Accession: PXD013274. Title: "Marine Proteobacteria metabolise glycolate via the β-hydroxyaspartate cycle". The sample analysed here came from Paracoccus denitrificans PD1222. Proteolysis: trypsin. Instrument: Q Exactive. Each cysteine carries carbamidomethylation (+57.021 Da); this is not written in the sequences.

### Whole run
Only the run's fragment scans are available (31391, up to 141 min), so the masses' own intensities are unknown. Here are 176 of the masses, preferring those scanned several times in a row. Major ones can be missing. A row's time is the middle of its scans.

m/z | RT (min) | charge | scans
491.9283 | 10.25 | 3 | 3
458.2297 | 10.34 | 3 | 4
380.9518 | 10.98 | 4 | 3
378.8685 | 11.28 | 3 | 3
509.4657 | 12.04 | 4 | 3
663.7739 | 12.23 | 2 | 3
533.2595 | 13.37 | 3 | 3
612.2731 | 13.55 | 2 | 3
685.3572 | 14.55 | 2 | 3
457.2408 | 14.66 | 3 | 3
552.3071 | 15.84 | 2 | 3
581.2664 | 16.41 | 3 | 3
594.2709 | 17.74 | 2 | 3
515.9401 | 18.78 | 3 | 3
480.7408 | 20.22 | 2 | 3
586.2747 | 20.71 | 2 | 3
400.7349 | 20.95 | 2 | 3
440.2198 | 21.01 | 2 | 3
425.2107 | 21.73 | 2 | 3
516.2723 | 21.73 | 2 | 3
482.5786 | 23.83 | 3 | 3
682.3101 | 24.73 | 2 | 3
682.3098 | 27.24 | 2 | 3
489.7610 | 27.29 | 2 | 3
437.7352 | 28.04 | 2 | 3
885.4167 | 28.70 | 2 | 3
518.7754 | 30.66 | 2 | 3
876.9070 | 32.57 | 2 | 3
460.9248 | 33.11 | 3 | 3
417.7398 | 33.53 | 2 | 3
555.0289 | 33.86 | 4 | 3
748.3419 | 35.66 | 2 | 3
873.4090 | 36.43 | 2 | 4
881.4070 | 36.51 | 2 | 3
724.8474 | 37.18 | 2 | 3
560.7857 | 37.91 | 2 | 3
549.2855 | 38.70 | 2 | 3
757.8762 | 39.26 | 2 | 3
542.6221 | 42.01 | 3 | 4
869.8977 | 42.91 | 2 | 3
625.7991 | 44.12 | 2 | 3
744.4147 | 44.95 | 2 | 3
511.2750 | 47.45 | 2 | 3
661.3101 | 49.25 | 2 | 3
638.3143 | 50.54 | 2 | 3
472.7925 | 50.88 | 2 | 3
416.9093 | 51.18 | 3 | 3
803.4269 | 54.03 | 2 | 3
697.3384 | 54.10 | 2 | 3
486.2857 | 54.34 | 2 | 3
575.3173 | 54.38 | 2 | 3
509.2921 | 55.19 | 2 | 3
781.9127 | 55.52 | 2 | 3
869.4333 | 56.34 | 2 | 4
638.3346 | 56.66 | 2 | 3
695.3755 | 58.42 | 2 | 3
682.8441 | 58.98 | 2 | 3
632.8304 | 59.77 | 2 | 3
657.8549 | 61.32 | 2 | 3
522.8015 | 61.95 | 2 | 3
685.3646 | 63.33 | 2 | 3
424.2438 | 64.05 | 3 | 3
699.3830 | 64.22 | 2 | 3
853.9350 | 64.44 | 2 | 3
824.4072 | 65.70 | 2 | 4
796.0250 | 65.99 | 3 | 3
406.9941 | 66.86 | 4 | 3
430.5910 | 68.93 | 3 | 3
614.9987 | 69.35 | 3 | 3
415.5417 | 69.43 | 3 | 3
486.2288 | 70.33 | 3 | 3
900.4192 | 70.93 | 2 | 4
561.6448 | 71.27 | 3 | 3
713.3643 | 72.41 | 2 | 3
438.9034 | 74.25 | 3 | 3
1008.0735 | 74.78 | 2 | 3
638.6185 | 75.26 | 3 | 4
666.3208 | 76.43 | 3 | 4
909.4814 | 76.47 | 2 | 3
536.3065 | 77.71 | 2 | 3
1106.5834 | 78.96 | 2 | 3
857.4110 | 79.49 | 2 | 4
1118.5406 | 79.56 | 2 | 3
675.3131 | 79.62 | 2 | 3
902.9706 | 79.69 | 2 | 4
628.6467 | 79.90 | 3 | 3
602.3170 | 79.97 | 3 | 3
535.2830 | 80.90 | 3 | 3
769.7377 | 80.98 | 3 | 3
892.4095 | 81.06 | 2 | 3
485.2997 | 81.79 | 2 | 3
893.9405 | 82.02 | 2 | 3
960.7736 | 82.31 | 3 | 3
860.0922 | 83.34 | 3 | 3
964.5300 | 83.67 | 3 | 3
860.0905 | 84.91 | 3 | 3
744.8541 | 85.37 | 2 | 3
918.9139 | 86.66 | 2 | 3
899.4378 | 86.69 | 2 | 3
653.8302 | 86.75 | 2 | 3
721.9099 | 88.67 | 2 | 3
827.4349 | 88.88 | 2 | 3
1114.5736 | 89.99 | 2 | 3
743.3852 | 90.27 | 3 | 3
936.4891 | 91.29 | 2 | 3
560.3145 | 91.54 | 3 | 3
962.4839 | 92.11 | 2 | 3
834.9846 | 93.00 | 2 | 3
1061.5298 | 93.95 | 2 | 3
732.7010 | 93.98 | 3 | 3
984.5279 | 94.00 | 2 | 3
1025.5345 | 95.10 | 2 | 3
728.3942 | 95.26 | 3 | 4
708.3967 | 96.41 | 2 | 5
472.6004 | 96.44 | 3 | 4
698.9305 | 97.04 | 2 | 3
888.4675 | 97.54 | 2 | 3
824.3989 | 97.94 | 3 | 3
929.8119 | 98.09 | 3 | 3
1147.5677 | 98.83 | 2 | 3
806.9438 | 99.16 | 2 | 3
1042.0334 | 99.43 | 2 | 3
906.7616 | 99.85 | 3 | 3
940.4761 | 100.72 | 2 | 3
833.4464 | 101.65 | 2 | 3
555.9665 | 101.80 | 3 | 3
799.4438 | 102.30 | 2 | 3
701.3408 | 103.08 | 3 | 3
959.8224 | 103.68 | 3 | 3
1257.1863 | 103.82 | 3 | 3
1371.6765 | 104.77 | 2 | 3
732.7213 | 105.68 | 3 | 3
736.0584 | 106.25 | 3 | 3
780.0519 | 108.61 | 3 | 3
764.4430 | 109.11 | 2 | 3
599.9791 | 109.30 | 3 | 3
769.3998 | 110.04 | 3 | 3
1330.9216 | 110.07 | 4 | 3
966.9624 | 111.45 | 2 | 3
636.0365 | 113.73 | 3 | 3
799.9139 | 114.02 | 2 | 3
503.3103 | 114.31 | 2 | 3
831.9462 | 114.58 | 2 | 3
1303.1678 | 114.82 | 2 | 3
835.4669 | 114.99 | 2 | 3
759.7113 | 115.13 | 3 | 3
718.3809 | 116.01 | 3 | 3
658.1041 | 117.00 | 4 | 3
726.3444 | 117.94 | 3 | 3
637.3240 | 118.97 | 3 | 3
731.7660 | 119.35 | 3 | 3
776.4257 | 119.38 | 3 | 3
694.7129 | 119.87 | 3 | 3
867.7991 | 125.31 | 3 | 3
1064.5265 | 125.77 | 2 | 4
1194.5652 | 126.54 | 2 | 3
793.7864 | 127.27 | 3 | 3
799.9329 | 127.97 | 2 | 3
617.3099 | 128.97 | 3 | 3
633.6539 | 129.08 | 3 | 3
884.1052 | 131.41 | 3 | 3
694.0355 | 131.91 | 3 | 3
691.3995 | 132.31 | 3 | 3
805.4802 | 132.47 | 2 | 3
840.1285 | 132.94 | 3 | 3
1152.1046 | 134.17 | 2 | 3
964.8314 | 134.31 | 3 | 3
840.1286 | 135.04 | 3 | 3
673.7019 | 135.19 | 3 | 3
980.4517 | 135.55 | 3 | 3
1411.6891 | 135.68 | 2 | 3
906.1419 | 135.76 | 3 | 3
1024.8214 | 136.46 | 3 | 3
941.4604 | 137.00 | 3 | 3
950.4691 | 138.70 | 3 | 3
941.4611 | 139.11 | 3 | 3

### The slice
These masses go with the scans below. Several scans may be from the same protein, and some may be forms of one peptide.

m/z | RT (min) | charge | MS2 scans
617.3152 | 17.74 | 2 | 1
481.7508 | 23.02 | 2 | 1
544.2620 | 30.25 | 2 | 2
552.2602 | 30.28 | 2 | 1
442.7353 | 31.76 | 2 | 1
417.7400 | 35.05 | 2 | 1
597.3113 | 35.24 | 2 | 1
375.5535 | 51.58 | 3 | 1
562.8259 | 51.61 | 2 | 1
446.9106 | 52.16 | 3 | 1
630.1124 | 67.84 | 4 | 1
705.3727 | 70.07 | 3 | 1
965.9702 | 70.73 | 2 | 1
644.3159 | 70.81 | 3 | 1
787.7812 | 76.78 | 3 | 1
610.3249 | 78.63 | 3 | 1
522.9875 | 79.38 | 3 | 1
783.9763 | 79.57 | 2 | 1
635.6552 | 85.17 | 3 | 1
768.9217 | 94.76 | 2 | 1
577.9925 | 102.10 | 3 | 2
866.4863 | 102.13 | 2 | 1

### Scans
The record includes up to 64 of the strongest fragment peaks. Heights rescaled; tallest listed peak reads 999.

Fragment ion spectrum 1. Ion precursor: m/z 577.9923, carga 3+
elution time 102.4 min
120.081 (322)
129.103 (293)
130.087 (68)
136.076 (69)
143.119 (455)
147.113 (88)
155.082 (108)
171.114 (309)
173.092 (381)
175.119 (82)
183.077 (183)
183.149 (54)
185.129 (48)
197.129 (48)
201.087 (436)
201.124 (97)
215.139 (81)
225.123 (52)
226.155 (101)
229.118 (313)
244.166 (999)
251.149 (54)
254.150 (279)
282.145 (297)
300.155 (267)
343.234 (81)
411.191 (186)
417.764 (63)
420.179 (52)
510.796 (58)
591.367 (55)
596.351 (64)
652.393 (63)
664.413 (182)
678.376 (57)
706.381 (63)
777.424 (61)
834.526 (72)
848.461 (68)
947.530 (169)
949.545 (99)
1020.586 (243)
Fragment annotation: {"y1": 147.113, "y2": 244.166, "y3": 343.234, "y6": 664.413, "y8": 834.526, "y8 2+": 417.764, "y9": 949.545, "y10": 1020.586, "y10 2+": 510.796, "y13 2+": 652.393, "b2": 201.087, "b3": 300.155, "y1-H2O": 129.103, "y1-NH3": 130.087, "y2-H2O": 226.155, "b2-H2O": 183.077, "b3-H2O": 282.145, "b4-H2O": 411.191, "a2": 173.092, "internal AV-CO": 143.119, "internal AV": 171.114, "internal LA": 185.129, "internal VP": 197.129, "internal VE-CO": 201.124, "internal VE": 229.118, "internal HL": 251.149}
Interpretation: EAVELGLADGIAHLVPK
Assignment confidence: confident, 99%
Runners-up: none found
Source protein: Peptidase S49 (Pden_2309, A1B4F6)

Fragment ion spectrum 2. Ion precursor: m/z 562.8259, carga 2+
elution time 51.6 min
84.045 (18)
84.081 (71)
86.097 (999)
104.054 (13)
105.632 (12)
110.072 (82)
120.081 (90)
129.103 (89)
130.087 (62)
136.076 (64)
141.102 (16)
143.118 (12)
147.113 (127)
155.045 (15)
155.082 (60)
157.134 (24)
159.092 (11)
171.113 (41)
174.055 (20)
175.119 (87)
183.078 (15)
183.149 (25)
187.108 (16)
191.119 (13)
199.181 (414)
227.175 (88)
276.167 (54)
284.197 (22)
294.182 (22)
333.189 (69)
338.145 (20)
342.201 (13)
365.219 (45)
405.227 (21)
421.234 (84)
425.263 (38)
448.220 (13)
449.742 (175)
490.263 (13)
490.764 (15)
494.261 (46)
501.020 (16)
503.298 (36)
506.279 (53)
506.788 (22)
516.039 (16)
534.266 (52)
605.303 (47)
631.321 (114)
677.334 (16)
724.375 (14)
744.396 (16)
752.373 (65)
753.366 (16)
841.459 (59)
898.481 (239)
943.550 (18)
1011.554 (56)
Fragment annotation: {"y1": 147.113, "y2": 294.182, "y3": 365.219, "y4": 494.261, "y5": 631.321, "y6": 744.396, "y7": 841.459, "y7 2+": 421.234, "y8": 898.481, "y8 2+": 449.742, "y9": 1011.554, "y9 2+": 506.279, "b2": 227.175, "b3": 284.197, "y1-H2O": 129.103, "y1-NH3": 130.087, "a2": 199.181, "internal LG-CO": 143.118, "internal GP": 155.082, "internal LG": 171.113, "internal HEA": 338.145, "internal GPIH": 405.227, "Imm-E-H2O": 84.045, "Imm-K-NH3": 84.081, "Imm-L/I": 86.097, "Imm-H": 110.072, "Imm-F": 120.081}
Interpretation: LLGPIHEAFK
Assignment confidence: confident, 99%
Runners-up: none found
Source protein: Peptidase S49 (Pden_2309, A1B4F6)

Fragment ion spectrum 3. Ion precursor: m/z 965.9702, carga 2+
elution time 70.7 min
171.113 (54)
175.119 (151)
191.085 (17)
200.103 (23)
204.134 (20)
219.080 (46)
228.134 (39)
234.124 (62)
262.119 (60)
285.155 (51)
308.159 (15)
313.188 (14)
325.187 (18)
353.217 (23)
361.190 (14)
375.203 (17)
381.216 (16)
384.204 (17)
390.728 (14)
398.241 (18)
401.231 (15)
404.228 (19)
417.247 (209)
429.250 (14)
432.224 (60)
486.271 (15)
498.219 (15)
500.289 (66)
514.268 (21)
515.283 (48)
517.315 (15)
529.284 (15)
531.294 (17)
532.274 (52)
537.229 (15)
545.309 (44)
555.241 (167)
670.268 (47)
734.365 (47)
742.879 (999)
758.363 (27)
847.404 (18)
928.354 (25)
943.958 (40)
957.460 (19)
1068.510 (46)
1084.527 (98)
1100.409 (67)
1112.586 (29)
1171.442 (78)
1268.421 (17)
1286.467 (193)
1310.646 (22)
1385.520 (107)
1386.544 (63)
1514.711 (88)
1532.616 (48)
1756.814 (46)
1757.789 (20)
Fragment annotation: {"y1": 175.119, "y3": 417.247, "y4": 532.274, "y6": 758.363, "y9": 1084.527, "y12 2+": 742.879, "b2": 219.080, "b7": 847.404, "b13": 1514.711, "b15": 1756.814, "y4-H2O": 514.268, "y12-NH3 2+": 734.365, "a2": 191.085, "prec-NH3 2+": 957.460, "internal PFR": 401.231}
Interpretation: SMLDPFRPQTPEDIER
Assignment confidence: probable, 90%
Runners-up: none found
Source protein: Peptidase S49 (Pden_2309, A1B4F6)

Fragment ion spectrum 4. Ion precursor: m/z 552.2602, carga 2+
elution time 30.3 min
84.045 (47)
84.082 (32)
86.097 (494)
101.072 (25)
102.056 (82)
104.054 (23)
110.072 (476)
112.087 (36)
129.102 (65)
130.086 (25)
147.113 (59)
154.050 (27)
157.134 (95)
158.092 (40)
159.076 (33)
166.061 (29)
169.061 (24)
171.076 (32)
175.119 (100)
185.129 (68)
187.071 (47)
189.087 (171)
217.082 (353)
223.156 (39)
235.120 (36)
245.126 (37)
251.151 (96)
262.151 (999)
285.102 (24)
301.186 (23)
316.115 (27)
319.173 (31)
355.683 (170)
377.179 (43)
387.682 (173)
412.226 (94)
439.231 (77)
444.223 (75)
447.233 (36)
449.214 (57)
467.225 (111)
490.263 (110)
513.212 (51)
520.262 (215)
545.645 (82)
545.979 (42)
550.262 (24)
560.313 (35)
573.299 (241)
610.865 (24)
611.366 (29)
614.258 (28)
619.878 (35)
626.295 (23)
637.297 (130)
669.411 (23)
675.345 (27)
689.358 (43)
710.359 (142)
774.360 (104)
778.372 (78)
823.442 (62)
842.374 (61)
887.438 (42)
Fragment annotation: {"y1": 175.119, "y2": 262.151, "y3": 377.179, "y4": 490.263, "y5": 637.297, "y6": 774.360, "y6 2+": 387.682, "y7": 887.438, "y7 2+": 444.223, "b2": 217.082, "b4": 467.225, "b5": 614.258, "b7": 842.374, "y1-NH3": 158.092, "y2-NH3": 245.126, "y5-CH4SO": 573.299, "y6-CH4SO": 710.359, "y6-CH4SO 2+": 355.683, "y7-CH4SO": 823.442, "y7-CH4SO 2+": 412.226, "b4-H2O": 449.214, "b5-CH4SO": 550.262, "b7-CH4SO": 778.372, "a2": 189.087, "a4": 439.231, "prec-CH4SO 2+": 520.262, "internal LH-CO": 223.156, "internal LH": 251.151, "internal HM[+15.9949]": 285.102, "internal HM[+15.9949]LD": 513.212, "Imm-E-H2O": 84.045, "Imm-L/I": 86.097, "Imm-E": 102.056, "Imm-M": 104.054, "Imm-H": 110.072, "Imm-R-NH3": 112.087}
Interpretation: SELHM[+15.9949]LDSR
Assignment confidence: confident, 99%
Runners-up: none found
Source protein: Single-stranded DNA-binding protein (Pden_3806, A1B8M8)

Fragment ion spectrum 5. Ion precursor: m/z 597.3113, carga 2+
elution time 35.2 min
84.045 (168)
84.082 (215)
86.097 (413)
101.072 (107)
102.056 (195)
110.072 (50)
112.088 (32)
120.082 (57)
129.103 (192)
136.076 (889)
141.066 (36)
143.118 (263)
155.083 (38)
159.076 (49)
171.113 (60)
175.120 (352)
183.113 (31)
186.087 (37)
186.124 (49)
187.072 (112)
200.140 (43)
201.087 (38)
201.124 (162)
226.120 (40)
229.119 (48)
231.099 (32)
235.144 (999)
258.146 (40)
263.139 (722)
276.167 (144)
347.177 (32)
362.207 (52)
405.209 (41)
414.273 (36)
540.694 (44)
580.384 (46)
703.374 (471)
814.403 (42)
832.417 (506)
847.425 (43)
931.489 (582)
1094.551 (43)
Fragment annotation: {"y1": 175.120, "y2": 276.167, "y3": 405.209, "y6": 703.374, "y7": 832.417, "y8": 931.489, "y9": 1094.551, "b2": 263.139, "b3": 362.207, "y7-H2O": 814.403, "a2": 235.144, "internal EG-CO": 159.076, "internal GQ": 186.087, "internal EG": 187.072, "internal VE-CO": 201.124, "internal VE": 229.119, "internal ET": 231.099, "Imm-E-H2O": 84.045, "Imm-L/I": 86.097, "Imm-Q": 101.072, "Imm-E": 102.056, "Imm-R-NH3": 112.088, "Imm-Y": 136.076}
Interpretation: VYVEGQLETR
Assignment confidence: confident, 99%
Runners-up: none found
Source protein: Single-stranded DNA-binding protein (Pden_3806, A1B8M8)

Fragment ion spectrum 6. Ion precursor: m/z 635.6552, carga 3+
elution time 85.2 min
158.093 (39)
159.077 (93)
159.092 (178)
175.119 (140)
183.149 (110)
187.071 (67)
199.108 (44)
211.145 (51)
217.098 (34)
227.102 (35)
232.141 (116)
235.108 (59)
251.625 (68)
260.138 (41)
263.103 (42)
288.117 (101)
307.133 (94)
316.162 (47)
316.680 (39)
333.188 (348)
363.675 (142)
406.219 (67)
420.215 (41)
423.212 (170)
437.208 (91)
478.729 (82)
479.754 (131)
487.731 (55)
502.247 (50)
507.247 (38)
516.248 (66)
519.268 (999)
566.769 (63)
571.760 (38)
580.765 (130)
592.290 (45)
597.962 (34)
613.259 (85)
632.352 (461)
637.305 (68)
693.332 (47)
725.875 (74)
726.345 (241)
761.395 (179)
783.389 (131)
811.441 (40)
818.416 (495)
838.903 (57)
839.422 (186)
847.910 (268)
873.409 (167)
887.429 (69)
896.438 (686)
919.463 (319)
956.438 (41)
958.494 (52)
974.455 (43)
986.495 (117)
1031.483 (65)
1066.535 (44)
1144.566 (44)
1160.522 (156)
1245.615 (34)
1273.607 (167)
Fragment annotation: {"y1": 175.119, "y2": 232.141, "y3": 333.188, "y4": 519.268, "y4 2+": 260.138, "y5": 632.352, "y5 2+": 316.680, "y6": 761.395, "y7": 818.416, "y8": 919.463, "y9": 1066.535, "y12 2+": 725.875, "y13 2+": 783.389, "y14 2+": 847.910, "y15 2+": 896.438, "y15 3+": 597.962, "b2": 211.145, "b6": 726.345, "b6 2+": 363.675, "b7": 839.422, "b7 2+": 420.215, "b8": 986.495, "b10": 1144.566, "b11": 1273.607, "b11 2+": 637.305, "y1-NH3": 158.093, "y3-NH3": 316.162, "y4-NH3": 502.247, "y4-NH3 2+": 251.625, "y14-H2O 2+": 838.903, "y15-H2O 2+": 887.429, "a2": 183.149, "a8": 958.494, "a11": 1245.615, "internal TG": 159.077, "internal GE": 187.071, "internal PE-CO": 199.108, "internal PE": 227.102, "internal TGE": 288.117, "internal PEDRD": 613.259, "Imm-W": 159.092}
Interpretation: LPEDRDLFTGEIWTGR
Assignment confidence: confident, 99%
Runners-up: none found
Source protein: Peptidase S49 (Pden_2309, A1B4F6)

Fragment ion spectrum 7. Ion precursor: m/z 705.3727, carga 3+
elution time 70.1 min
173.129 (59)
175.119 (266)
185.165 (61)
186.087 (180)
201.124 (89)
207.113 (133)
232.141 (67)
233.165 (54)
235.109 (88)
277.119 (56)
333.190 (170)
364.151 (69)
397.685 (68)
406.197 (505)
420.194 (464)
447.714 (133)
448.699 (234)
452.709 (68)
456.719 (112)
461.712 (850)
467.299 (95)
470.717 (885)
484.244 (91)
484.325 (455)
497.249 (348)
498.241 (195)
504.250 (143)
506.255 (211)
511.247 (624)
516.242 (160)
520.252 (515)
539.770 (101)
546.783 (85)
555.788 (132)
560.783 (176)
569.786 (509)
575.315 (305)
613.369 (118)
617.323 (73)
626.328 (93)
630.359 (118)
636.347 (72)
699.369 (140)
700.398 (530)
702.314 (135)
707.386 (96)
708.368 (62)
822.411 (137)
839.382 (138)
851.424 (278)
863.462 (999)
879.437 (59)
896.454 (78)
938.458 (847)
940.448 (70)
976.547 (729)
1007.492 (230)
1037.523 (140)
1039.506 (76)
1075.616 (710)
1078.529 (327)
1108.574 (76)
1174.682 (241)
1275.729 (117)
Fragment annotation: {"y1": 175.119, "y4": 484.325, "y5": 613.369, "y6": 700.398, "y7": 863.462, "y8": 976.547, "y9": 1075.616, "y10": 1174.682, "y11": 1275.729, "b4": 516.242, "b5": 702.314, "b6": 839.382, "b6 2+": 420.194, "b7 2+": 470.717, "b8 2+": 520.252, "b9 2+": 569.786, "b10 2+": 626.328, "y4-NH3": 467.299, "b7-H2O 2+": 461.712, "b8-H2O 2+": 511.247, "b9-H2O 2+": 560.783, "b10-H2O 2+": 617.323, "prec-H2O 3+": 699.369, "internal TV-CO": 173.129, "internal TV": 201.124}
Interpretation: ERTEWHTVVIYSEPLVR
Assignment confidence: confident, 99%
Runners-up: none found
Source protein: Single-stranded DNA-binding protein (Pden_3806, A1B8M8)
Probably co-isolated: ANISHLADGQAVSFEIETGR, charge 3, m/z 705.69; its peaks: b2 186.087, y2 232.141, y3 333.190, y5 575.315, b6 636.347, b7 707.386, b8 822.411, y7 851.424, b9 879.437, y8 938.458, b10 1007.492, y9 1037.523, b11 1078.529

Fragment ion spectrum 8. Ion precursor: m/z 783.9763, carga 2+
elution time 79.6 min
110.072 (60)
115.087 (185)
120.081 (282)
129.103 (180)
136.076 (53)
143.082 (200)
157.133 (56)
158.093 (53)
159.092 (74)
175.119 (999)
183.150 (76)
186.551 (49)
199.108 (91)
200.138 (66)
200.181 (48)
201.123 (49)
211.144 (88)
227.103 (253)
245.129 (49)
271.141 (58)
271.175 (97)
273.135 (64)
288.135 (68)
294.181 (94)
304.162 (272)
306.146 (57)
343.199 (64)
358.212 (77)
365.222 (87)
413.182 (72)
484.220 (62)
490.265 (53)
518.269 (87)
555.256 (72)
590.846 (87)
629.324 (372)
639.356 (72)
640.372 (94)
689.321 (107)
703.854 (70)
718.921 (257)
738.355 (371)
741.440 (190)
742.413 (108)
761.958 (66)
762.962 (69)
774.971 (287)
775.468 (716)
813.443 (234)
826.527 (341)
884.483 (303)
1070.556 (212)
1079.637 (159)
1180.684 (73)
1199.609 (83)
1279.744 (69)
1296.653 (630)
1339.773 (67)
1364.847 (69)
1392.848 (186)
Fragment annotation: {"y1": 175.119, "b2": 211.144, "b3": 358.212, "b6": 741.440, "b11": 1180.684, "b11 2+": 590.846, "b12": 1279.744, "b12 2+": 640.372, "b13": 1392.848, "y1-NH3": 158.093, "y2-NH3": 271.175, "y10-NH3": 1079.637, "y12-NH3": 1339.773, "y13-NH3 2+": 718.921, "a2": 183.150, "a13": 1364.847, "prec-H2O 2+": 774.971, "prec-NH3 2+": 775.468, "internal TV": 201.123, "internal PF": 245.129, "internal ATVA": 343.199, "Imm-F": 120.081}
Interpretation: IPFLNRPATVAVLR
Assignment confidence: probable, 90%
Runners-up: none found
Source protein: Peptidase S49 (Pden_2309, A1B4F6)

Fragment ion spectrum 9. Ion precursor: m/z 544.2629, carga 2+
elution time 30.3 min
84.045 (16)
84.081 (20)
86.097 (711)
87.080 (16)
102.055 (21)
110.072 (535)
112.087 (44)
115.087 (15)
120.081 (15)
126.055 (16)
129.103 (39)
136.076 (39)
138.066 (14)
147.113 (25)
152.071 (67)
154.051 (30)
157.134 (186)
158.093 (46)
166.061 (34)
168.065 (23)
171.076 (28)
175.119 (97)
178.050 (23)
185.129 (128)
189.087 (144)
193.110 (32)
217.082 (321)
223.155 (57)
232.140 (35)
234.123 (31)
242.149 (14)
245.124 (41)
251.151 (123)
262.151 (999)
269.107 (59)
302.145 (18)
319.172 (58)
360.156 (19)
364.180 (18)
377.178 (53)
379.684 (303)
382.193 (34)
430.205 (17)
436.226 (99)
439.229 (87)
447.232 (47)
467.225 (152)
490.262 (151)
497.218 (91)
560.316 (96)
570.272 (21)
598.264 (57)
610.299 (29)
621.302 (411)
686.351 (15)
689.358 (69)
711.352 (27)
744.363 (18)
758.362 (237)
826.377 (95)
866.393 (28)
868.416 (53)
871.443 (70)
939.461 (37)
Compared with scan 4, this peptide measures about 15.99 Da lighter. Recurring here: scan 4's b2, b4, y1, y2, y3 and y4. Moved by the same mass, divided by the ion's charge: that scan's b5 to 598.264, b7 to 826.377, y5 to 621.302, y6 to 758.362, y6 2+ to 379.684.
Fragment annotation: {"y1": 175.119, "y2": 262.151, "y3": 377.178, "y4": 490.262, "y5": 621.302, "y6": 758.362, "y6 2+": 379.684, "y7": 871.443, "y7 2+": 436.226, "b2": 217.082, "b4": 467.225, "b5": 598.264, "b6": 711.352, "b7": 826.377, "y1-NH3": 158.093, "y2-NH3": 245.124, "y3-NH3": 360.156, "a2": 189.087, "a4": 439.229, "a5": 570.272, "internal LH-CO": 223.155, "internal LH": 251.151, "internal HM": 269.107, "internal LHM": 382.193, "internal HMLD": 497.218, "Imm-E-H2O": 84.045, "Imm-L/I": 86.097, "Imm-E": 102.055, "Imm-H": 110.072, "Imm-R-NH3": 112.087}
Interpretation: SELHMLDSR
Assignment confidence: confident, 99%
Runners-up: none found
Source protein: Single-stranded DNA-binding protein (Pden_3806, A1B8M8)

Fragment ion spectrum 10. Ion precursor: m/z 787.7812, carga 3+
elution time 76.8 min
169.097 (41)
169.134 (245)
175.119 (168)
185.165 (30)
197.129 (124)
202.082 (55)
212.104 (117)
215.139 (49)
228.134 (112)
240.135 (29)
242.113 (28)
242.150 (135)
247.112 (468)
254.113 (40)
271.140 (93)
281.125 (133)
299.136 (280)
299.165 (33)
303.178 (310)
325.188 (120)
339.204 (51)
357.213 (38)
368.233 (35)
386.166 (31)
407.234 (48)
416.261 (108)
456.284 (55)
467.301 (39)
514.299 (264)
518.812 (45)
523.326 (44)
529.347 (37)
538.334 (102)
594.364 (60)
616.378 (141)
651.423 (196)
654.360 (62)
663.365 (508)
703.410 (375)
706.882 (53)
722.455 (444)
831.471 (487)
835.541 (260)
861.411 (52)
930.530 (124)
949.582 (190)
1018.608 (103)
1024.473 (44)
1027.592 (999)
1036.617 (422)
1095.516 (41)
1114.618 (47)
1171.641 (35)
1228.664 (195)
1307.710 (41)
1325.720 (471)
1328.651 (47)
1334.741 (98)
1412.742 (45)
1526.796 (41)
Fragment annotation: {"y1": 175.119, "y3": 303.178, "y4": 416.261, "y5": 529.347, "y6": 616.378, "y7": 703.410, "y8": 831.471, "y9": 930.530, "y10": 1027.592, "y10 2+": 514.299, "y11": 1114.618, "y12": 1171.641, "y13": 1228.664, "y14": 1325.720, "y14 2+": 663.365, "y15": 1412.742, "y15 2+": 706.882, "y16": 1526.796, "b4": 368.233, "b5": 467.301, "b6": 538.334, "b7": 651.423, "b8": 722.455, "b9": 835.541, "b10": 949.582, "b11": 1036.617, "b11 2+": 518.812, "b15": 1334.741, "y8-H2O 2+": 407.234, "y14-H2O": 1307.710, "y14-H2O 2+": 654.360, "b11-H2O": 1018.608, "internal PA": 169.097, "internal PV-CO": 169.134, "internal PV": 197.129, "internal NS": 202.082, "internal PGG": 212.104, "internal LN": 228.134, "internal PAA": 240.135, "internal SPG": 242.113, "internal AAV": 242.150, "internal NSP-H2O": 281.125, "internal NSP": 299.136, "internal PVQ": 325.188, "internal PAAV": 339.204, "internal PAAVAL": 523.326}
Interpretation: KPAAVALALNSPGGSPVQSSLIGAR
Assignment confidence: confident, 99%
Runners-up: none found
Source protein: Peptidase S49 (Pden_2309, A1B4F6)

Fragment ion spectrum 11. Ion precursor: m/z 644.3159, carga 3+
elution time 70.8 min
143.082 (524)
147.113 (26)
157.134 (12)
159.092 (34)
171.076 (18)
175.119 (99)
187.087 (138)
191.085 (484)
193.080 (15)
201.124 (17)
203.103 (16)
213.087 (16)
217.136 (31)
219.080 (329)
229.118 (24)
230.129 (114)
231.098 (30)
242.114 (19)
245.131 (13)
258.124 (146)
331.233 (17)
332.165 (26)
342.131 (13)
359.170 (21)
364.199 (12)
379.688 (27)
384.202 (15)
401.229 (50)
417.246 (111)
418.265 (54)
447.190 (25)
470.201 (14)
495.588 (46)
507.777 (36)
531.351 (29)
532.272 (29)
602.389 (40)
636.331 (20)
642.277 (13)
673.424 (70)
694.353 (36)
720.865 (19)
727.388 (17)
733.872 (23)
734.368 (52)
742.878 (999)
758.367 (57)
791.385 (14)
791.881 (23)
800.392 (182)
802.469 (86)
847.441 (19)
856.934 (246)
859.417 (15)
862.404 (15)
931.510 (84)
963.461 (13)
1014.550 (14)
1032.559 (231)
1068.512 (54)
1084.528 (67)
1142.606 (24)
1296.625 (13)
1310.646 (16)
The same neutral mass as scan 3, in a different charge state and at about the same time. Recurring here: scan 3's b2, y1, y3, y4, y6, y9 and y12 2+.
Fragment annotation: {"y1": 175.119, "y3": 417.246, "y4": 532.272, "y6": 758.367, "y6 2+": 379.688, "y7": 859.417, "y9": 1084.528, "y11 2+": 694.353, "y12 2+": 742.878, "y13 2+": 800.392, "y14 2+": 856.934, "b2": 219.080, "b3": 332.165, "b4": 447.190, "y4-NH3 2+": 258.124, "y12-H2O 2+": 733.872, "y12-NH3 2+": 734.368, "y13-H2O 2+": 791.385, "y13-NH3 2+": 791.881, "a2": 191.085, "internal LD-CO": 201.124, "internal DP": 213.087, "internal ML-CO": 217.136, "internal LD": 229.118, "internal ML": 245.131, "internal PED": 342.131, "internal PFR": 401.229, "internal PFRPQT": 727.388}
Interpretation: SMLDPFRPQTPEDIER
Assignment confidence: confident, 99%
Runners-up: none found
Source protein: Peptidase S49 (Pden_2309, A1B4F6)

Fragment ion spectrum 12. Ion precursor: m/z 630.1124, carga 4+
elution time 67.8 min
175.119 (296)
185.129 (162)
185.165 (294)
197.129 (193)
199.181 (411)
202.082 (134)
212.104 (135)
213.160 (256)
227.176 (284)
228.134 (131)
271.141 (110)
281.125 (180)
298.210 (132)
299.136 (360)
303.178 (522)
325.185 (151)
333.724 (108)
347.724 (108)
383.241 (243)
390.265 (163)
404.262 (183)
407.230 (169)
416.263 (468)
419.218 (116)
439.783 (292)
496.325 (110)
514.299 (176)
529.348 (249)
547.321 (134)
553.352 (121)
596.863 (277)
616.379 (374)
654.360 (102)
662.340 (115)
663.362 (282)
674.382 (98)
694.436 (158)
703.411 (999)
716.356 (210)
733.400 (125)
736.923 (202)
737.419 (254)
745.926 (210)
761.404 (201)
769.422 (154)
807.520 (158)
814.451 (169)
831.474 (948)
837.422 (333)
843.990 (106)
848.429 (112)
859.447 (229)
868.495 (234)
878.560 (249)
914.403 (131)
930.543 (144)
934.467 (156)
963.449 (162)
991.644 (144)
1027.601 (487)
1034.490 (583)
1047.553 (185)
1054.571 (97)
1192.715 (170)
Compared with scan 10, this peptide measures about 156.10 Da heavier. Recurring here: scan 10's y5, y6, y7, y8, y9, y10, y10 2+ and y14 2+. Moved by the same mass: scan 10's b6 to 694.436 (b7 here), b7 to 807.520 (b8 here), b8 to 878.560 (b9 here), b9 to 991.644 (b10 here), b11 to 1192.715 (b12 here).
Fragment annotation: {"y1": 175.119, "y3": 303.178, "y4": 416.263, "y5": 529.348, "y6": 616.379, "y7": 703.411, "y8": 831.474, "y9": 930.543, "y10": 1027.601, "y10 2+": 514.299, "y14 2+": 663.362, "b7": 694.436, "b7 2+": 347.724, "b8": 807.520, "b8 2+": 404.262, "b9": 878.560, "b9 2+": 439.783, "b10": 991.644, "b10 2+": 496.325, "b11 2+": 553.352, "b12": 1192.715, "b12 2+": 596.863, "b16 2+": 745.926, "b18 2+": 843.990, "y8-NH3": 814.451, "y8-H2O 2+": 407.230, "y14-H2O 2+": 654.360, "b16-H2O 2+": 736.923, "b16-NH3 2+": 737.419, "internal AL": 185.129, "internal PV": 197.129, "internal NS": 202.082, "internal PGG": 212.104, "internal LN": 228.134, "internal NSP-H2O": 281.125, "internal NSP": 299.136, "internal PVQ": 325.185}
Interpretation: RKPAAVALALNSPGGSPVQSSLIGAR
Assignment confidence: confident, 99%
Runners-up: none found
Source protein: Peptidase S49 (Pden_2309, A1B4F6)
Probably co-isolated: ILADDWTAVTR, charge 2, m/z 630.83; its peaks: b2 227.176, y5 547.321, y6 733.400, y7 848.429, y8 963.449, y9 1034.490

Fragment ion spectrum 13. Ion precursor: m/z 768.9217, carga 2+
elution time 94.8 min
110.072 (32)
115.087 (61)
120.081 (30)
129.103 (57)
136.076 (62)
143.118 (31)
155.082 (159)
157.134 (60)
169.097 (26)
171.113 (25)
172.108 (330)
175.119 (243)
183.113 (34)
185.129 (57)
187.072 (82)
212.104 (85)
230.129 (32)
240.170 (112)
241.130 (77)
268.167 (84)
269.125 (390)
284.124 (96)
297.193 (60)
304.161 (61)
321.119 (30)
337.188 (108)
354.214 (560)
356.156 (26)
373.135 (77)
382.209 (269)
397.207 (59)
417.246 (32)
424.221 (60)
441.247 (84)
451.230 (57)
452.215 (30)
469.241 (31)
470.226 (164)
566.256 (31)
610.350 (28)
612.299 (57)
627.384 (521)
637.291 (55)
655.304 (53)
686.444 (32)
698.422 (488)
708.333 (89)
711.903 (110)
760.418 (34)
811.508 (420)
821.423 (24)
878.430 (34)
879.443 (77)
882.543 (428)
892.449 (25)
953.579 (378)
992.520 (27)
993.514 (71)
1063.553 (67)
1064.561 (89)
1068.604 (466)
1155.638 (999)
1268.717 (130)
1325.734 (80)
Fragment annotation: {"y1": 175.119, "y2": 304.161, "y3": 417.246, "y5": 627.384, "y6": 698.422, "y7": 811.508, "y8": 882.543, "y9": 953.579, "y10": 1068.604, "y11": 1155.638, "y12": 1268.717, "y13": 1325.734, "y14 2+": 711.903, "b3": 212.104, "b4": 269.125, "b5": 382.209, "b6": 469.241, "b8": 655.304, "b6-H2O": 451.230, "b7-H2O": 566.256, "b8-H2O": 637.291, "b9-H2O": 708.333, "b10-H2O": 821.423, "b11-H2O": 892.449, "a4": 241.130, "a5": 354.214, "a6": 441.247, "internal GL-CO": 143.118, "internal GP": 155.082, "internal AL-CO": 157.134, "internal AP": 169.097, "internal GL": 171.113, "internal AL": 185.129, "internal DA": 187.072, "internal PGL": 268.167, "internal PGLSD": 470.226}
Interpretation: GGPGLSDAALAPLLER
Assignment confidence: confident, 99%
Runners-up: none found
Source protein: Peptidase S49 (Pden_2309, A1B4F6)

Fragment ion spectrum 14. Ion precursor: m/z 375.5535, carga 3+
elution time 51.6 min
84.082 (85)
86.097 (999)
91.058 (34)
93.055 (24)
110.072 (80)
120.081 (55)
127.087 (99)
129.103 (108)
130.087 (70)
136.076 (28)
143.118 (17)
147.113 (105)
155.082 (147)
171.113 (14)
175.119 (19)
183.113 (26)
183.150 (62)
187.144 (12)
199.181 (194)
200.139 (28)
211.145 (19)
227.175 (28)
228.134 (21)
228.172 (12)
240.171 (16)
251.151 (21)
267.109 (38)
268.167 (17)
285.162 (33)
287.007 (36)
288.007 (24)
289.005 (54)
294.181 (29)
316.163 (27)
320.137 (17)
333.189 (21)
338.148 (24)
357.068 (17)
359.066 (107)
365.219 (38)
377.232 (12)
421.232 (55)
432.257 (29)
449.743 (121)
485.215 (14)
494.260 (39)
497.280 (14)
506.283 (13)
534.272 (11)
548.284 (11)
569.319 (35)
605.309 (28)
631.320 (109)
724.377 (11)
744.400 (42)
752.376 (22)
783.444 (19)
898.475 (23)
The same neutral mass as scan 2, at another charge and at about the same time. Recurring here: scan 2's y3, y4, y5, y6, y7 2+, y8, y8 2+ and y9 2+.
Fragment annotation: {"y1": 147.113, "y2": 294.181, "y3": 365.219, "y3 2+": 183.113, "y4": 494.260, "y5": 631.320, "y5 2+": 316.163, "y6": 744.400, "y7 2+": 421.232, "y8": 898.475, "y8 2+": 449.743, "y9 2+": 506.283, "b2": 227.175, "y1-H2O": 129.103, "y1-NH3": 130.087, "y9-H2O 2+": 497.280, "a2": 199.181, "internal GP-CO": 127.087, "internal LG-CO": 143.118, "internal GP": 155.082, "internal LG": 171.113, "internal PI-CO": 183.150, "internal PI": 211.145, "internal IH": 251.151, "internal HE": 267.109, "internal LGP": 268.167, "internal HEA-H2O": 320.137, "internal HEA": 338.148, "internal HEAF": 485.215, "internal PIHEA": 548.284, "Imm-K-NH3": 84.082, "Imm-L/I": 86.097, "Imm-H": 110.072, "Imm-F": 120.081}
Interpretation: LLGPIHEAFK
Assignment confidence: confident, 99%
Runners-up: none found
Source protein: Peptidase S49 (Pden_2309, A1B4F6)

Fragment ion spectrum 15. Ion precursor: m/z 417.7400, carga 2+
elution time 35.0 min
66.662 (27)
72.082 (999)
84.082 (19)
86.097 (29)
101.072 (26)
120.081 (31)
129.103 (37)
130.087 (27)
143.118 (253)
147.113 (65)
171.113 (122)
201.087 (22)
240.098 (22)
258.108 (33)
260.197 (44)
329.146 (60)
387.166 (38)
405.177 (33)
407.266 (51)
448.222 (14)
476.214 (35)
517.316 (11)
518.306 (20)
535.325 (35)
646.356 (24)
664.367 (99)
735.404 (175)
Fragment annotation: {"y1": 147.113, "y2": 260.197, "y3": 407.266, "y4": 535.325, "y5": 664.367, "y6": 735.404, "b2": 171.113, "y1-H2O": 129.103, "y1-NH3": 130.087, "y4-H2O": 517.316, "y5-H2O": 646.356, "a2": 143.118, "internal AE": 201.087, "internal EQ-H2O": 240.098, "internal EQ": 258.108, "internal AEQ": 329.146, "internal EQF-H2O": 387.166, "internal EQF": 405.177, "internal AEQF": 476.214, "Imm-V": 72.082, "Imm-K-NH3": 84.082, "Imm-L/I": 86.097, "Imm-Q": 101.072, "Imm-F": 120.081}
Interpretation: VAEQFLK
Assignment confidence: confident, 99%
Runners-up: none found
Source protein: Single-stranded DNA-binding protein (Pden_3806, A1B8M8)

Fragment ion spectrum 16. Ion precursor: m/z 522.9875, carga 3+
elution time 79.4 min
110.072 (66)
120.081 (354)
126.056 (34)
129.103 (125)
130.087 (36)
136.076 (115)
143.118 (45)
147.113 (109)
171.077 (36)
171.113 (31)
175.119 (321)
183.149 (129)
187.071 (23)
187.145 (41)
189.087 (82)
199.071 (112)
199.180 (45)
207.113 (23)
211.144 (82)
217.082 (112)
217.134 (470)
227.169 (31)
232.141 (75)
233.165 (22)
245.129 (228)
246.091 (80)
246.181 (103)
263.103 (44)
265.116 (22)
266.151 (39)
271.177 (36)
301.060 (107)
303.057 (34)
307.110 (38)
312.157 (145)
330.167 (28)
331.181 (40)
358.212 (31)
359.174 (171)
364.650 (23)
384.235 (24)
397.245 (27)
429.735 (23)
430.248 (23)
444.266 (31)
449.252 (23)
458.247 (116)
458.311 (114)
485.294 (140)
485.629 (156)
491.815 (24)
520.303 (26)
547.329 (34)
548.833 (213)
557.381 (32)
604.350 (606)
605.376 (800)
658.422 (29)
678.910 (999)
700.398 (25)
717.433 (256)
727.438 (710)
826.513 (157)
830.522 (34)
Same neutral mass as scan 8, at another charge and at about the same time. The peaks in common include that scan's b2, b3 and y1.
Fragment annotation: {"y1": 175.119, "y4": 458.311, "y5": 557.381, "y6": 658.422, "y8": 826.513, "y9 2+": 491.815, "y10 2+": 548.833, "y11 2+": 605.376, "y12 2+": 678.910, "y13 2+": 727.438, "y13 3+": 485.294, "b2": 211.144, "b3": 358.212, "y2-NH3": 271.177, "a2": 183.149, "internal VA-CO": 143.118, "internal VA": 171.113, "internal PF-CO": 217.134, "internal PF": 245.129, "internal LNR": 384.235, "Imm-F": 120.081, "y13 3+ isotope": 485.629}
Interpretation: IPFLNRPATVAVLR
Assignment confidence: confident, 99%
Runners-up: none found
Source protein: Peptidase S49 (Pden_2309, A1B4F6)

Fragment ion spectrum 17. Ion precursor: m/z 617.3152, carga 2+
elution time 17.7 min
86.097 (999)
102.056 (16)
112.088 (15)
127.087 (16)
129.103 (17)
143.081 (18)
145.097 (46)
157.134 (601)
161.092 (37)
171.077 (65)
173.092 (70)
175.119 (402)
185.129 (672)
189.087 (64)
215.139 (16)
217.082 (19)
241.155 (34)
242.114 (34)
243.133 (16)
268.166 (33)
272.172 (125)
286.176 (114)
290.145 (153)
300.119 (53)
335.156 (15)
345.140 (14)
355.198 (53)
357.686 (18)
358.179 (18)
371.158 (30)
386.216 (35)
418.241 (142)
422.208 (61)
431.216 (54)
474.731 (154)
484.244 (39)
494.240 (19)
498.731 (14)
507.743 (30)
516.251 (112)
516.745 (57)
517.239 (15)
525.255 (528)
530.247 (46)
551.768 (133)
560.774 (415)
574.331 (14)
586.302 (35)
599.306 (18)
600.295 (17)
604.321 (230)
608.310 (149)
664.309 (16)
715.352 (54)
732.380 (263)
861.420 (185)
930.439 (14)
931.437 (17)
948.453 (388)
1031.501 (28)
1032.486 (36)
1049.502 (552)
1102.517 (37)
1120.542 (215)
Fragment annotation: {"y1": 175.119, "y2": 290.145, "y3": 418.241, "y4": 604.321, "y5": 732.380, "y6": 861.420, "y6 2+": 431.216, "y7": 948.453, "y7 2+": 474.731, "y8": 1049.502, "y8 2+": 525.255, "y9": 1120.542, "y9 2+": 560.774, "b2": 185.129, "b3": 286.176, "y5-NH3": 715.352, "y5-H2O 2+": 357.686, "y5-NH3 2+": 358.179, "y6-H2O 2+": 422.208, "y7-H2O": 930.439, "y8-H2O": 1031.501, "y8-H2O 2+": 516.251, "y8-NH3 2+": 516.745, "y9-H2O 2+": 551.768, "b3-H2O": 268.166, "b4-H2O": 355.198, "b5-H2O": 484.244, "a2": 157.134, "prec-H2O 2+": 608.310, "internal AT-CO": 145.097, "internal TS-CO": 161.092, "internal TS-H2O": 171.077, "internal AT": 173.092, "internal TS": 189.087, "internal SE": 217.082, "internal SEQ": 345.140, "Imm-L/I": 86.097, "Imm-E": 102.056, "Imm-R-NH3": 112.088, "y7-H2O isotope": 931.437}
Interpretation: IATSEQWKDR
Assignment confidence: confident, 99%
Runners-up: none found
Source protein: Single-stranded DNA-binding protein (Pden_3806, A1B8M8)

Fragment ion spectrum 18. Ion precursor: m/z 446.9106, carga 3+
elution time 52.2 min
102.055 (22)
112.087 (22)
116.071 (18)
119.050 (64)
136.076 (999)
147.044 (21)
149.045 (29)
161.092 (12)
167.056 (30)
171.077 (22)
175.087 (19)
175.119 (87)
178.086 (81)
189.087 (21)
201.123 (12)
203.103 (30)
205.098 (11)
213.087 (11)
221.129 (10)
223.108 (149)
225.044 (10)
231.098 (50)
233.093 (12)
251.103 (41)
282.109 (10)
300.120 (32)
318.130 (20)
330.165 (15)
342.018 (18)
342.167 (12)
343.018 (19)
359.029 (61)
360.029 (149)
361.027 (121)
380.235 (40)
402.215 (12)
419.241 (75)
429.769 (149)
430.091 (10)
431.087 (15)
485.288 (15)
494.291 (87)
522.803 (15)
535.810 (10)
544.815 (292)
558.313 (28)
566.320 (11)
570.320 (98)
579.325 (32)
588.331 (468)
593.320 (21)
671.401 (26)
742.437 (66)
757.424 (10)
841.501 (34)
Fragment annotation: {"y1": 175.119, "y3": 419.241, "y6 2+": 380.235, "y7 2+": 429.769, "y8 2+": 494.291, "y9 2+": 544.815, "y10 2+": 588.331, "b2": 251.103, "y3-NH3": 402.215, "y4-NH3": 558.313, "y5-NH3": 671.401, "y6-NH3": 742.437, "y7-NH3": 841.501, "y8-H2O 2+": 485.288, "y9-H2O 2+": 535.810, "y10-H2O 2+": 579.325, "b2-H2O": 233.093, "a2": 223.108, "internal ST-CO": 161.092, "internal ST-H2O": 171.077, "internal ST": 189.087, "internal TE-CO": 203.103, "internal TE-H2O": 213.087, "internal TE": 231.098, "internal STE-H2O": 300.120, "internal STE": 318.130, "internal TEV": 330.165, "Imm-E": 102.055, "Imm-R-NH3": 112.087, "Imm-Y": 136.076}
Interpretation: YSTEVALRPFR
Assignment confidence: confident, 99%
Runners-up: none found
Source protein: Single-stranded DNA-binding protein (Pden_3806, A1B8M8)

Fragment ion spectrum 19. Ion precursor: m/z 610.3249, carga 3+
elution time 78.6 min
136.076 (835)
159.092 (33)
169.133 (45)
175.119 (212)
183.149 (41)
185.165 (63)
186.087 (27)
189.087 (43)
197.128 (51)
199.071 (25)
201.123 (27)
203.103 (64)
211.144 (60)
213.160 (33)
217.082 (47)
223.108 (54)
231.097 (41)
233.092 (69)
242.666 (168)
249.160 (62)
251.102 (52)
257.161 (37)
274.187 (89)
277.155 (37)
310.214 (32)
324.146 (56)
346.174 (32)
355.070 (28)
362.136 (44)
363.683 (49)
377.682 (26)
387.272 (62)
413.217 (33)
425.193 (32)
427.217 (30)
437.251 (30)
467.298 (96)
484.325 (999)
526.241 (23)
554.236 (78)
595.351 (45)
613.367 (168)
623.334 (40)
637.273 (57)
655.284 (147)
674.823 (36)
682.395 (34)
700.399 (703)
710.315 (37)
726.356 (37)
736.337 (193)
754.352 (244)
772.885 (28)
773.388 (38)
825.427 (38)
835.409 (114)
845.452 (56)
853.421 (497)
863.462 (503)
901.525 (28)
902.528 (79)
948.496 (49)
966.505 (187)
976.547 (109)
Compared with scan 7, this peptide measures about 285.14 Da lighter. Shared peaks include that scan's y1, y4, y5, y6, y7 and y8. Moved by the same mass, divided by the ion's charge: that scan's b4 to 231.097 (b2 here), b6 to 554.236 (b4 here), b8 2+ to 377.682 (b6 2+ here), b9 2+ to 427.217 (b7 2+ here).
Fragment annotation: {"y1": 175.119, "y2": 274.187, "y3": 387.272, "y4": 484.325, "y4 2+": 242.666, "y5": 613.367, "y6": 700.399, "y7": 863.462, "y8": 976.547, "b2": 231.097, "b4": 554.236, "b5": 655.284, "b6": 754.352, "b6 2+": 377.682, "b7": 853.421, "b7 2+": 427.217, "b8": 966.505, "y2-NH3": 257.161, "y4-NH3": 467.298, "y5-H2O": 595.351, "y6-H2O": 682.395, "y7-H2O": 845.452, "b5-H2O": 637.273, "b6-H2O": 736.337, "b7-H2O": 835.409, "b8-H2O": 948.496, "a2": 203.103, "a4": 526.241, "a6": 726.356, "a7": 825.427, "internal PL-CO": 183.149, "internal VI-CO": 185.165, "internal SE-CO": 189.087, "internal SE-H2O": 199.071, "internal TV": 201.123, "internal PL": 211.144, "internal VI": 213.160, "internal SE": 217.082, "internal YS-CO": 223.108, "internal YS-H2O": 233.092, "internal IY-CO": 249.160, "internal YS": 251.102, "internal IY": 277.155, "internal PLV": 310.214, "internal WH": 324.146, "internal WHT": 425.193, "internal HTVV": 437.251, "Imm-Y": 136.076, "Imm-W": 159.092}
Interpretation: TEWHTVVIYSEPLVR
Assignment confidence: confident, 99%
Runners-up: none found
Source protein: Single-stranded DNA-binding protein (Pden_3806, A1B8M8)

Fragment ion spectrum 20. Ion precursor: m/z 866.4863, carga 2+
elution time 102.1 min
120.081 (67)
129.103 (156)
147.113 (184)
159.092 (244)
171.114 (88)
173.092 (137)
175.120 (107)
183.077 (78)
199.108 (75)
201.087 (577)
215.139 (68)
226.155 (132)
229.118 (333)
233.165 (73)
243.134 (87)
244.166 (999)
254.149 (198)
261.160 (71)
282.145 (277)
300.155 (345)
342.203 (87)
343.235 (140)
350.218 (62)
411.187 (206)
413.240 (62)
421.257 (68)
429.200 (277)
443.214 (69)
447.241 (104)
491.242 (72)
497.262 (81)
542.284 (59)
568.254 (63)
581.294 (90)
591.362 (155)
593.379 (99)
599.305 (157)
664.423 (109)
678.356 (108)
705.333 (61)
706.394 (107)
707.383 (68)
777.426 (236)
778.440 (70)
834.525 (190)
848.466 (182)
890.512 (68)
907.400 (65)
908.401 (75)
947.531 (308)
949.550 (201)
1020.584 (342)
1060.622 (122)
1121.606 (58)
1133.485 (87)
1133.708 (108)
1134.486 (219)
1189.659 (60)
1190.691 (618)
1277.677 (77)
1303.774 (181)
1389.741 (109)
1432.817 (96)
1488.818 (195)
The same neutral mass as scan 1, in a different charge state and at about the same time. Recurring here: scan 1's b3, y1, y2, y3, y6, y8, y9 and y10.
Fragment annotation: {"y1": 147.113, "y2": 244.166, "y3": 343.235, "y5": 593.379, "y6": 664.423, "y8": 834.525, "y9": 949.550, "y10": 1020.584, "y12": 1190.691, "y13": 1303.774, "y14": 1432.817, "b2": 201.087, "b3": 300.155, "b4": 429.200, "b5": 542.284, "b6": 599.305, "b14": 1389.741, "b15": 1488.818, "y1-H2O": 129.103, "y2-H2O": 226.155, "b2-H2O": 183.077, "b3-H2O": 282.145, "b4-H2O": 411.187, "b6-H2O": 581.294, "a2": 173.092, "internal AV": 171.114, "internal EL-CO": 215.139, "internal VE": 229.118, "internal EL": 243.134, "internal VEL": 342.203, "internal HLV": 350.218, "internal AVEL": 413.240, "internal AHLV": 421.257}
Interpretation: EAVELGLADGIAHLVPK
Assignment confidence: confident, 99%
Runners-up: none found
Source protein: Peptidase S49 (Pden_2309, A1B4F6)

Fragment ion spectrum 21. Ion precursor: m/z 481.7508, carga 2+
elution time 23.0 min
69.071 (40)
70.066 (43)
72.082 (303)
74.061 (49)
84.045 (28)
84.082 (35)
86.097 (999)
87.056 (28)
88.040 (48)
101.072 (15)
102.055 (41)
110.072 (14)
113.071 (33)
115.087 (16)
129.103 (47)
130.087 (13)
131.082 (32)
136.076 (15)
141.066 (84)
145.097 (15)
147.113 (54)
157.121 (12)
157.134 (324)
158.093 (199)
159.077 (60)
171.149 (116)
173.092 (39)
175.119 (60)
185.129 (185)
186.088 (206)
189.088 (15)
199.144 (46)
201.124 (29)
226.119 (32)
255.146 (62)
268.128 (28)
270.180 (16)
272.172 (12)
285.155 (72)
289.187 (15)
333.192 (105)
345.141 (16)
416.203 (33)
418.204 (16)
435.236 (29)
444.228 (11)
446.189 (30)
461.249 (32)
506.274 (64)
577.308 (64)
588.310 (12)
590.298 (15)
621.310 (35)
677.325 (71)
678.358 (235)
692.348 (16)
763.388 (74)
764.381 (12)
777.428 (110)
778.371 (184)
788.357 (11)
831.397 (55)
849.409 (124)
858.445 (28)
Against scan 17, the neutral mass is about 271.13 Da lighter. Recurring here: scan 17's b2. Moved by the same mass: that scan's y3 to 147.113 (y1 here), y4 to 333.192 (y2 here), y5 to 461.249 (y3 here), y6 to 590.298 (y4 here), y7 to 677.325 (y5 here).
Fragment annotation: {"y1": 147.113, "y2": 333.192, "y3": 461.249, "y4": 590.298, "y5": 677.325, "y6": 778.371, "y7": 849.409, "b2": 185.129, "y1-H2O": 129.103, "y1-NH3": 130.087, "y3-NH3": 444.228, "y7-H2O": 831.397, "y7-H2O 2+": 416.203, "a2": 157.134, "internal AT-CO": 145.097, "internal AT": 173.092, "internal TS": 189.088, "internal SEQ": 345.141, "internal TSEQ": 446.189, "Imm-T": 74.061, "Imm-E-H2O": 84.045, "Imm-K-NH3": 84.082, "Imm-L/I": 86.097, "Imm-Q": 101.072, "Imm-E": 102.055}
Interpretation: IATSEQWK
Assignment confidence: confident, 99%
Runners-up: none found
Source protein: Single-stranded DNA-binding protein (Pden_3806, A1B8M8)

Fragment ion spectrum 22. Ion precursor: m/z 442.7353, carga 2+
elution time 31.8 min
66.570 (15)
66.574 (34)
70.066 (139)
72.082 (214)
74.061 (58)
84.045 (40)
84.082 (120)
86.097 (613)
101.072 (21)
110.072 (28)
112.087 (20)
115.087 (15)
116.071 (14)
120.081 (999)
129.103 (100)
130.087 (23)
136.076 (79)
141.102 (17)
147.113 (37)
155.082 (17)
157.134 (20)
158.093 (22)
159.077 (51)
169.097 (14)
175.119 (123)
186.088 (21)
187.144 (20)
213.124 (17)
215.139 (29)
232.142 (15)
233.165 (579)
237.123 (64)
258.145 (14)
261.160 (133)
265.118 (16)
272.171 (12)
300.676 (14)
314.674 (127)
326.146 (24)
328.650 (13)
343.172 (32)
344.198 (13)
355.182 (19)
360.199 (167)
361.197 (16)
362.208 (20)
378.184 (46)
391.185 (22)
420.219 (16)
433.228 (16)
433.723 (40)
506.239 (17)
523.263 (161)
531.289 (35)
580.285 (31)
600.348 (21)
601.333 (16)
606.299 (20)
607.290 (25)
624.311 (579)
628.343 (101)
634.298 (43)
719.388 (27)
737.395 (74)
Fragment annotation: {"y1": 175.119, "y3": 360.199, "y4": 523.263, "y5": 624.311, "y6": 737.395, "b2": 261.160, "b3": 362.208, "y1-NH3": 158.093, "y3-NH3": 343.172, "y4-NH3": 506.239, "y5-H2O": 606.299, "y5-NH3": 607.290, "y6-H2O": 719.388, "b3-H2O": 344.198, "a2": 233.165, "internal GQ": 186.088, "internal LT-CO": 187.144, "internal LT": 215.139, "internal TY-CO": 237.123, "internal TY": 265.118, "Imm-T": 74.061, "Imm-Q-NH3": 84.045, "Imm-L/I": 86.097, "Imm-Q": 101.072, "Imm-R-NH3": 112.087, "Imm-F": 120.081, "Imm-Y": 136.076}
Interpretation: FLTYGQR
Assignment confidence: confident, 99%
Runners-up: none found
Source protein: Peptidase S49 (Pden_2309, A1B4F6)

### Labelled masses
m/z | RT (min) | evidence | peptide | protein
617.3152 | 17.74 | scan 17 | IATSEQWKDR | Single-stranded DNA-binding protein (A1B8M8)
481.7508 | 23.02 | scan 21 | IATSEQWK | Single-stranded DNA-binding protein (A1B8M8)
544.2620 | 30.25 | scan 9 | SELHMLDSR | Single-stranded DNA-binding protein (A1B8M8)
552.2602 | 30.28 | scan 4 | SELHM[+15.9949]LDSR | Single-stranded DNA-binding protein (A1B8M8)
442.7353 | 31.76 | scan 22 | FLTYGQR | Peptidase S49 (A1B4F6)
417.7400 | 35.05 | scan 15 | VAEQFLK | Single-stranded DNA-binding protein (A1B8M8)
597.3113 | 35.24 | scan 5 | VYVEGQLETR | Single-stranded DNA-binding protein (A1B8M8)
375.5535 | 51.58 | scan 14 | LLGPIHEAFK | Peptidase S49 (A1B4F6)
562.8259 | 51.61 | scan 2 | LLGPIHEAFK | Peptidase S49 (A1B4F6)
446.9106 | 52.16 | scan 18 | YSTEVALRPFR | Single-stranded DNA-binding protein (A1B8M8)
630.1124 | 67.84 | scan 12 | RKPAAVALALNSPGGSPVQSSLIGAR | Peptidase S49 (A1B4F6)
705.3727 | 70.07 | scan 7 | ERTEWHTVVIYSEPLVR | Single-stranded DNA-binding protein (A1B8M8)
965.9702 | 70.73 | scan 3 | SMLDPFRPQTPEDIER | Peptidase S49 (A1B4F6)
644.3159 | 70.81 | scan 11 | SMLDPFRPQTPEDIER | Peptidase S49 (A1B4F6)
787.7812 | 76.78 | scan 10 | KPAAVALALNSPGGSPVQSSLIGAR | Peptidase S49 (A1B4F6)
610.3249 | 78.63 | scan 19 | TEWHTVVIYSEPLVR | Single-stranded DNA-binding protein (A1B8M8)
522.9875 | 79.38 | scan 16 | IPFLNRPATVAVLR | Peptidase S49 (A1B4F6)
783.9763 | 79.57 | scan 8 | IPFLNRPATVAVLR | Peptidase S49 (A1B4F6)
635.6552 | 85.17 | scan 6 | LPEDRDLFTGEIWTGR | Peptidase S49 (A1B4F6)
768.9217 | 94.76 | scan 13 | GGPGLSDAALAPLLER | Peptidase S49 (A1B4F6)
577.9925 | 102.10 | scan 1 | EAVELGLADGIAHLVPK | Peptidase S49 (A1B4F6)
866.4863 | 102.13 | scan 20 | EAVELGLADGIAHLVPK | Peptidase S49 (A1B4F6)

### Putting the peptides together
- Scans 1, 2, 3, 6, 8, 10, 11, 12, 13, 14, 16, 20 and 22: 9 peptides of Peptidase S49 (Pden_2309, A1B4F6). These scans cover residues 3-16, 27-42, 47-72, 147-162, 166-175, 186-218 and 229-235 of its 267 residues.
- Scans 4, 5, 7, 9, 15, 17, 18, 19 and 21: 8 peptides of Single-stranded DNA-binding protein (Pden_3806, A1B8M8). These scans cover residues 34-43, 50-73, 78-87 and 98-117 of its 170 residues.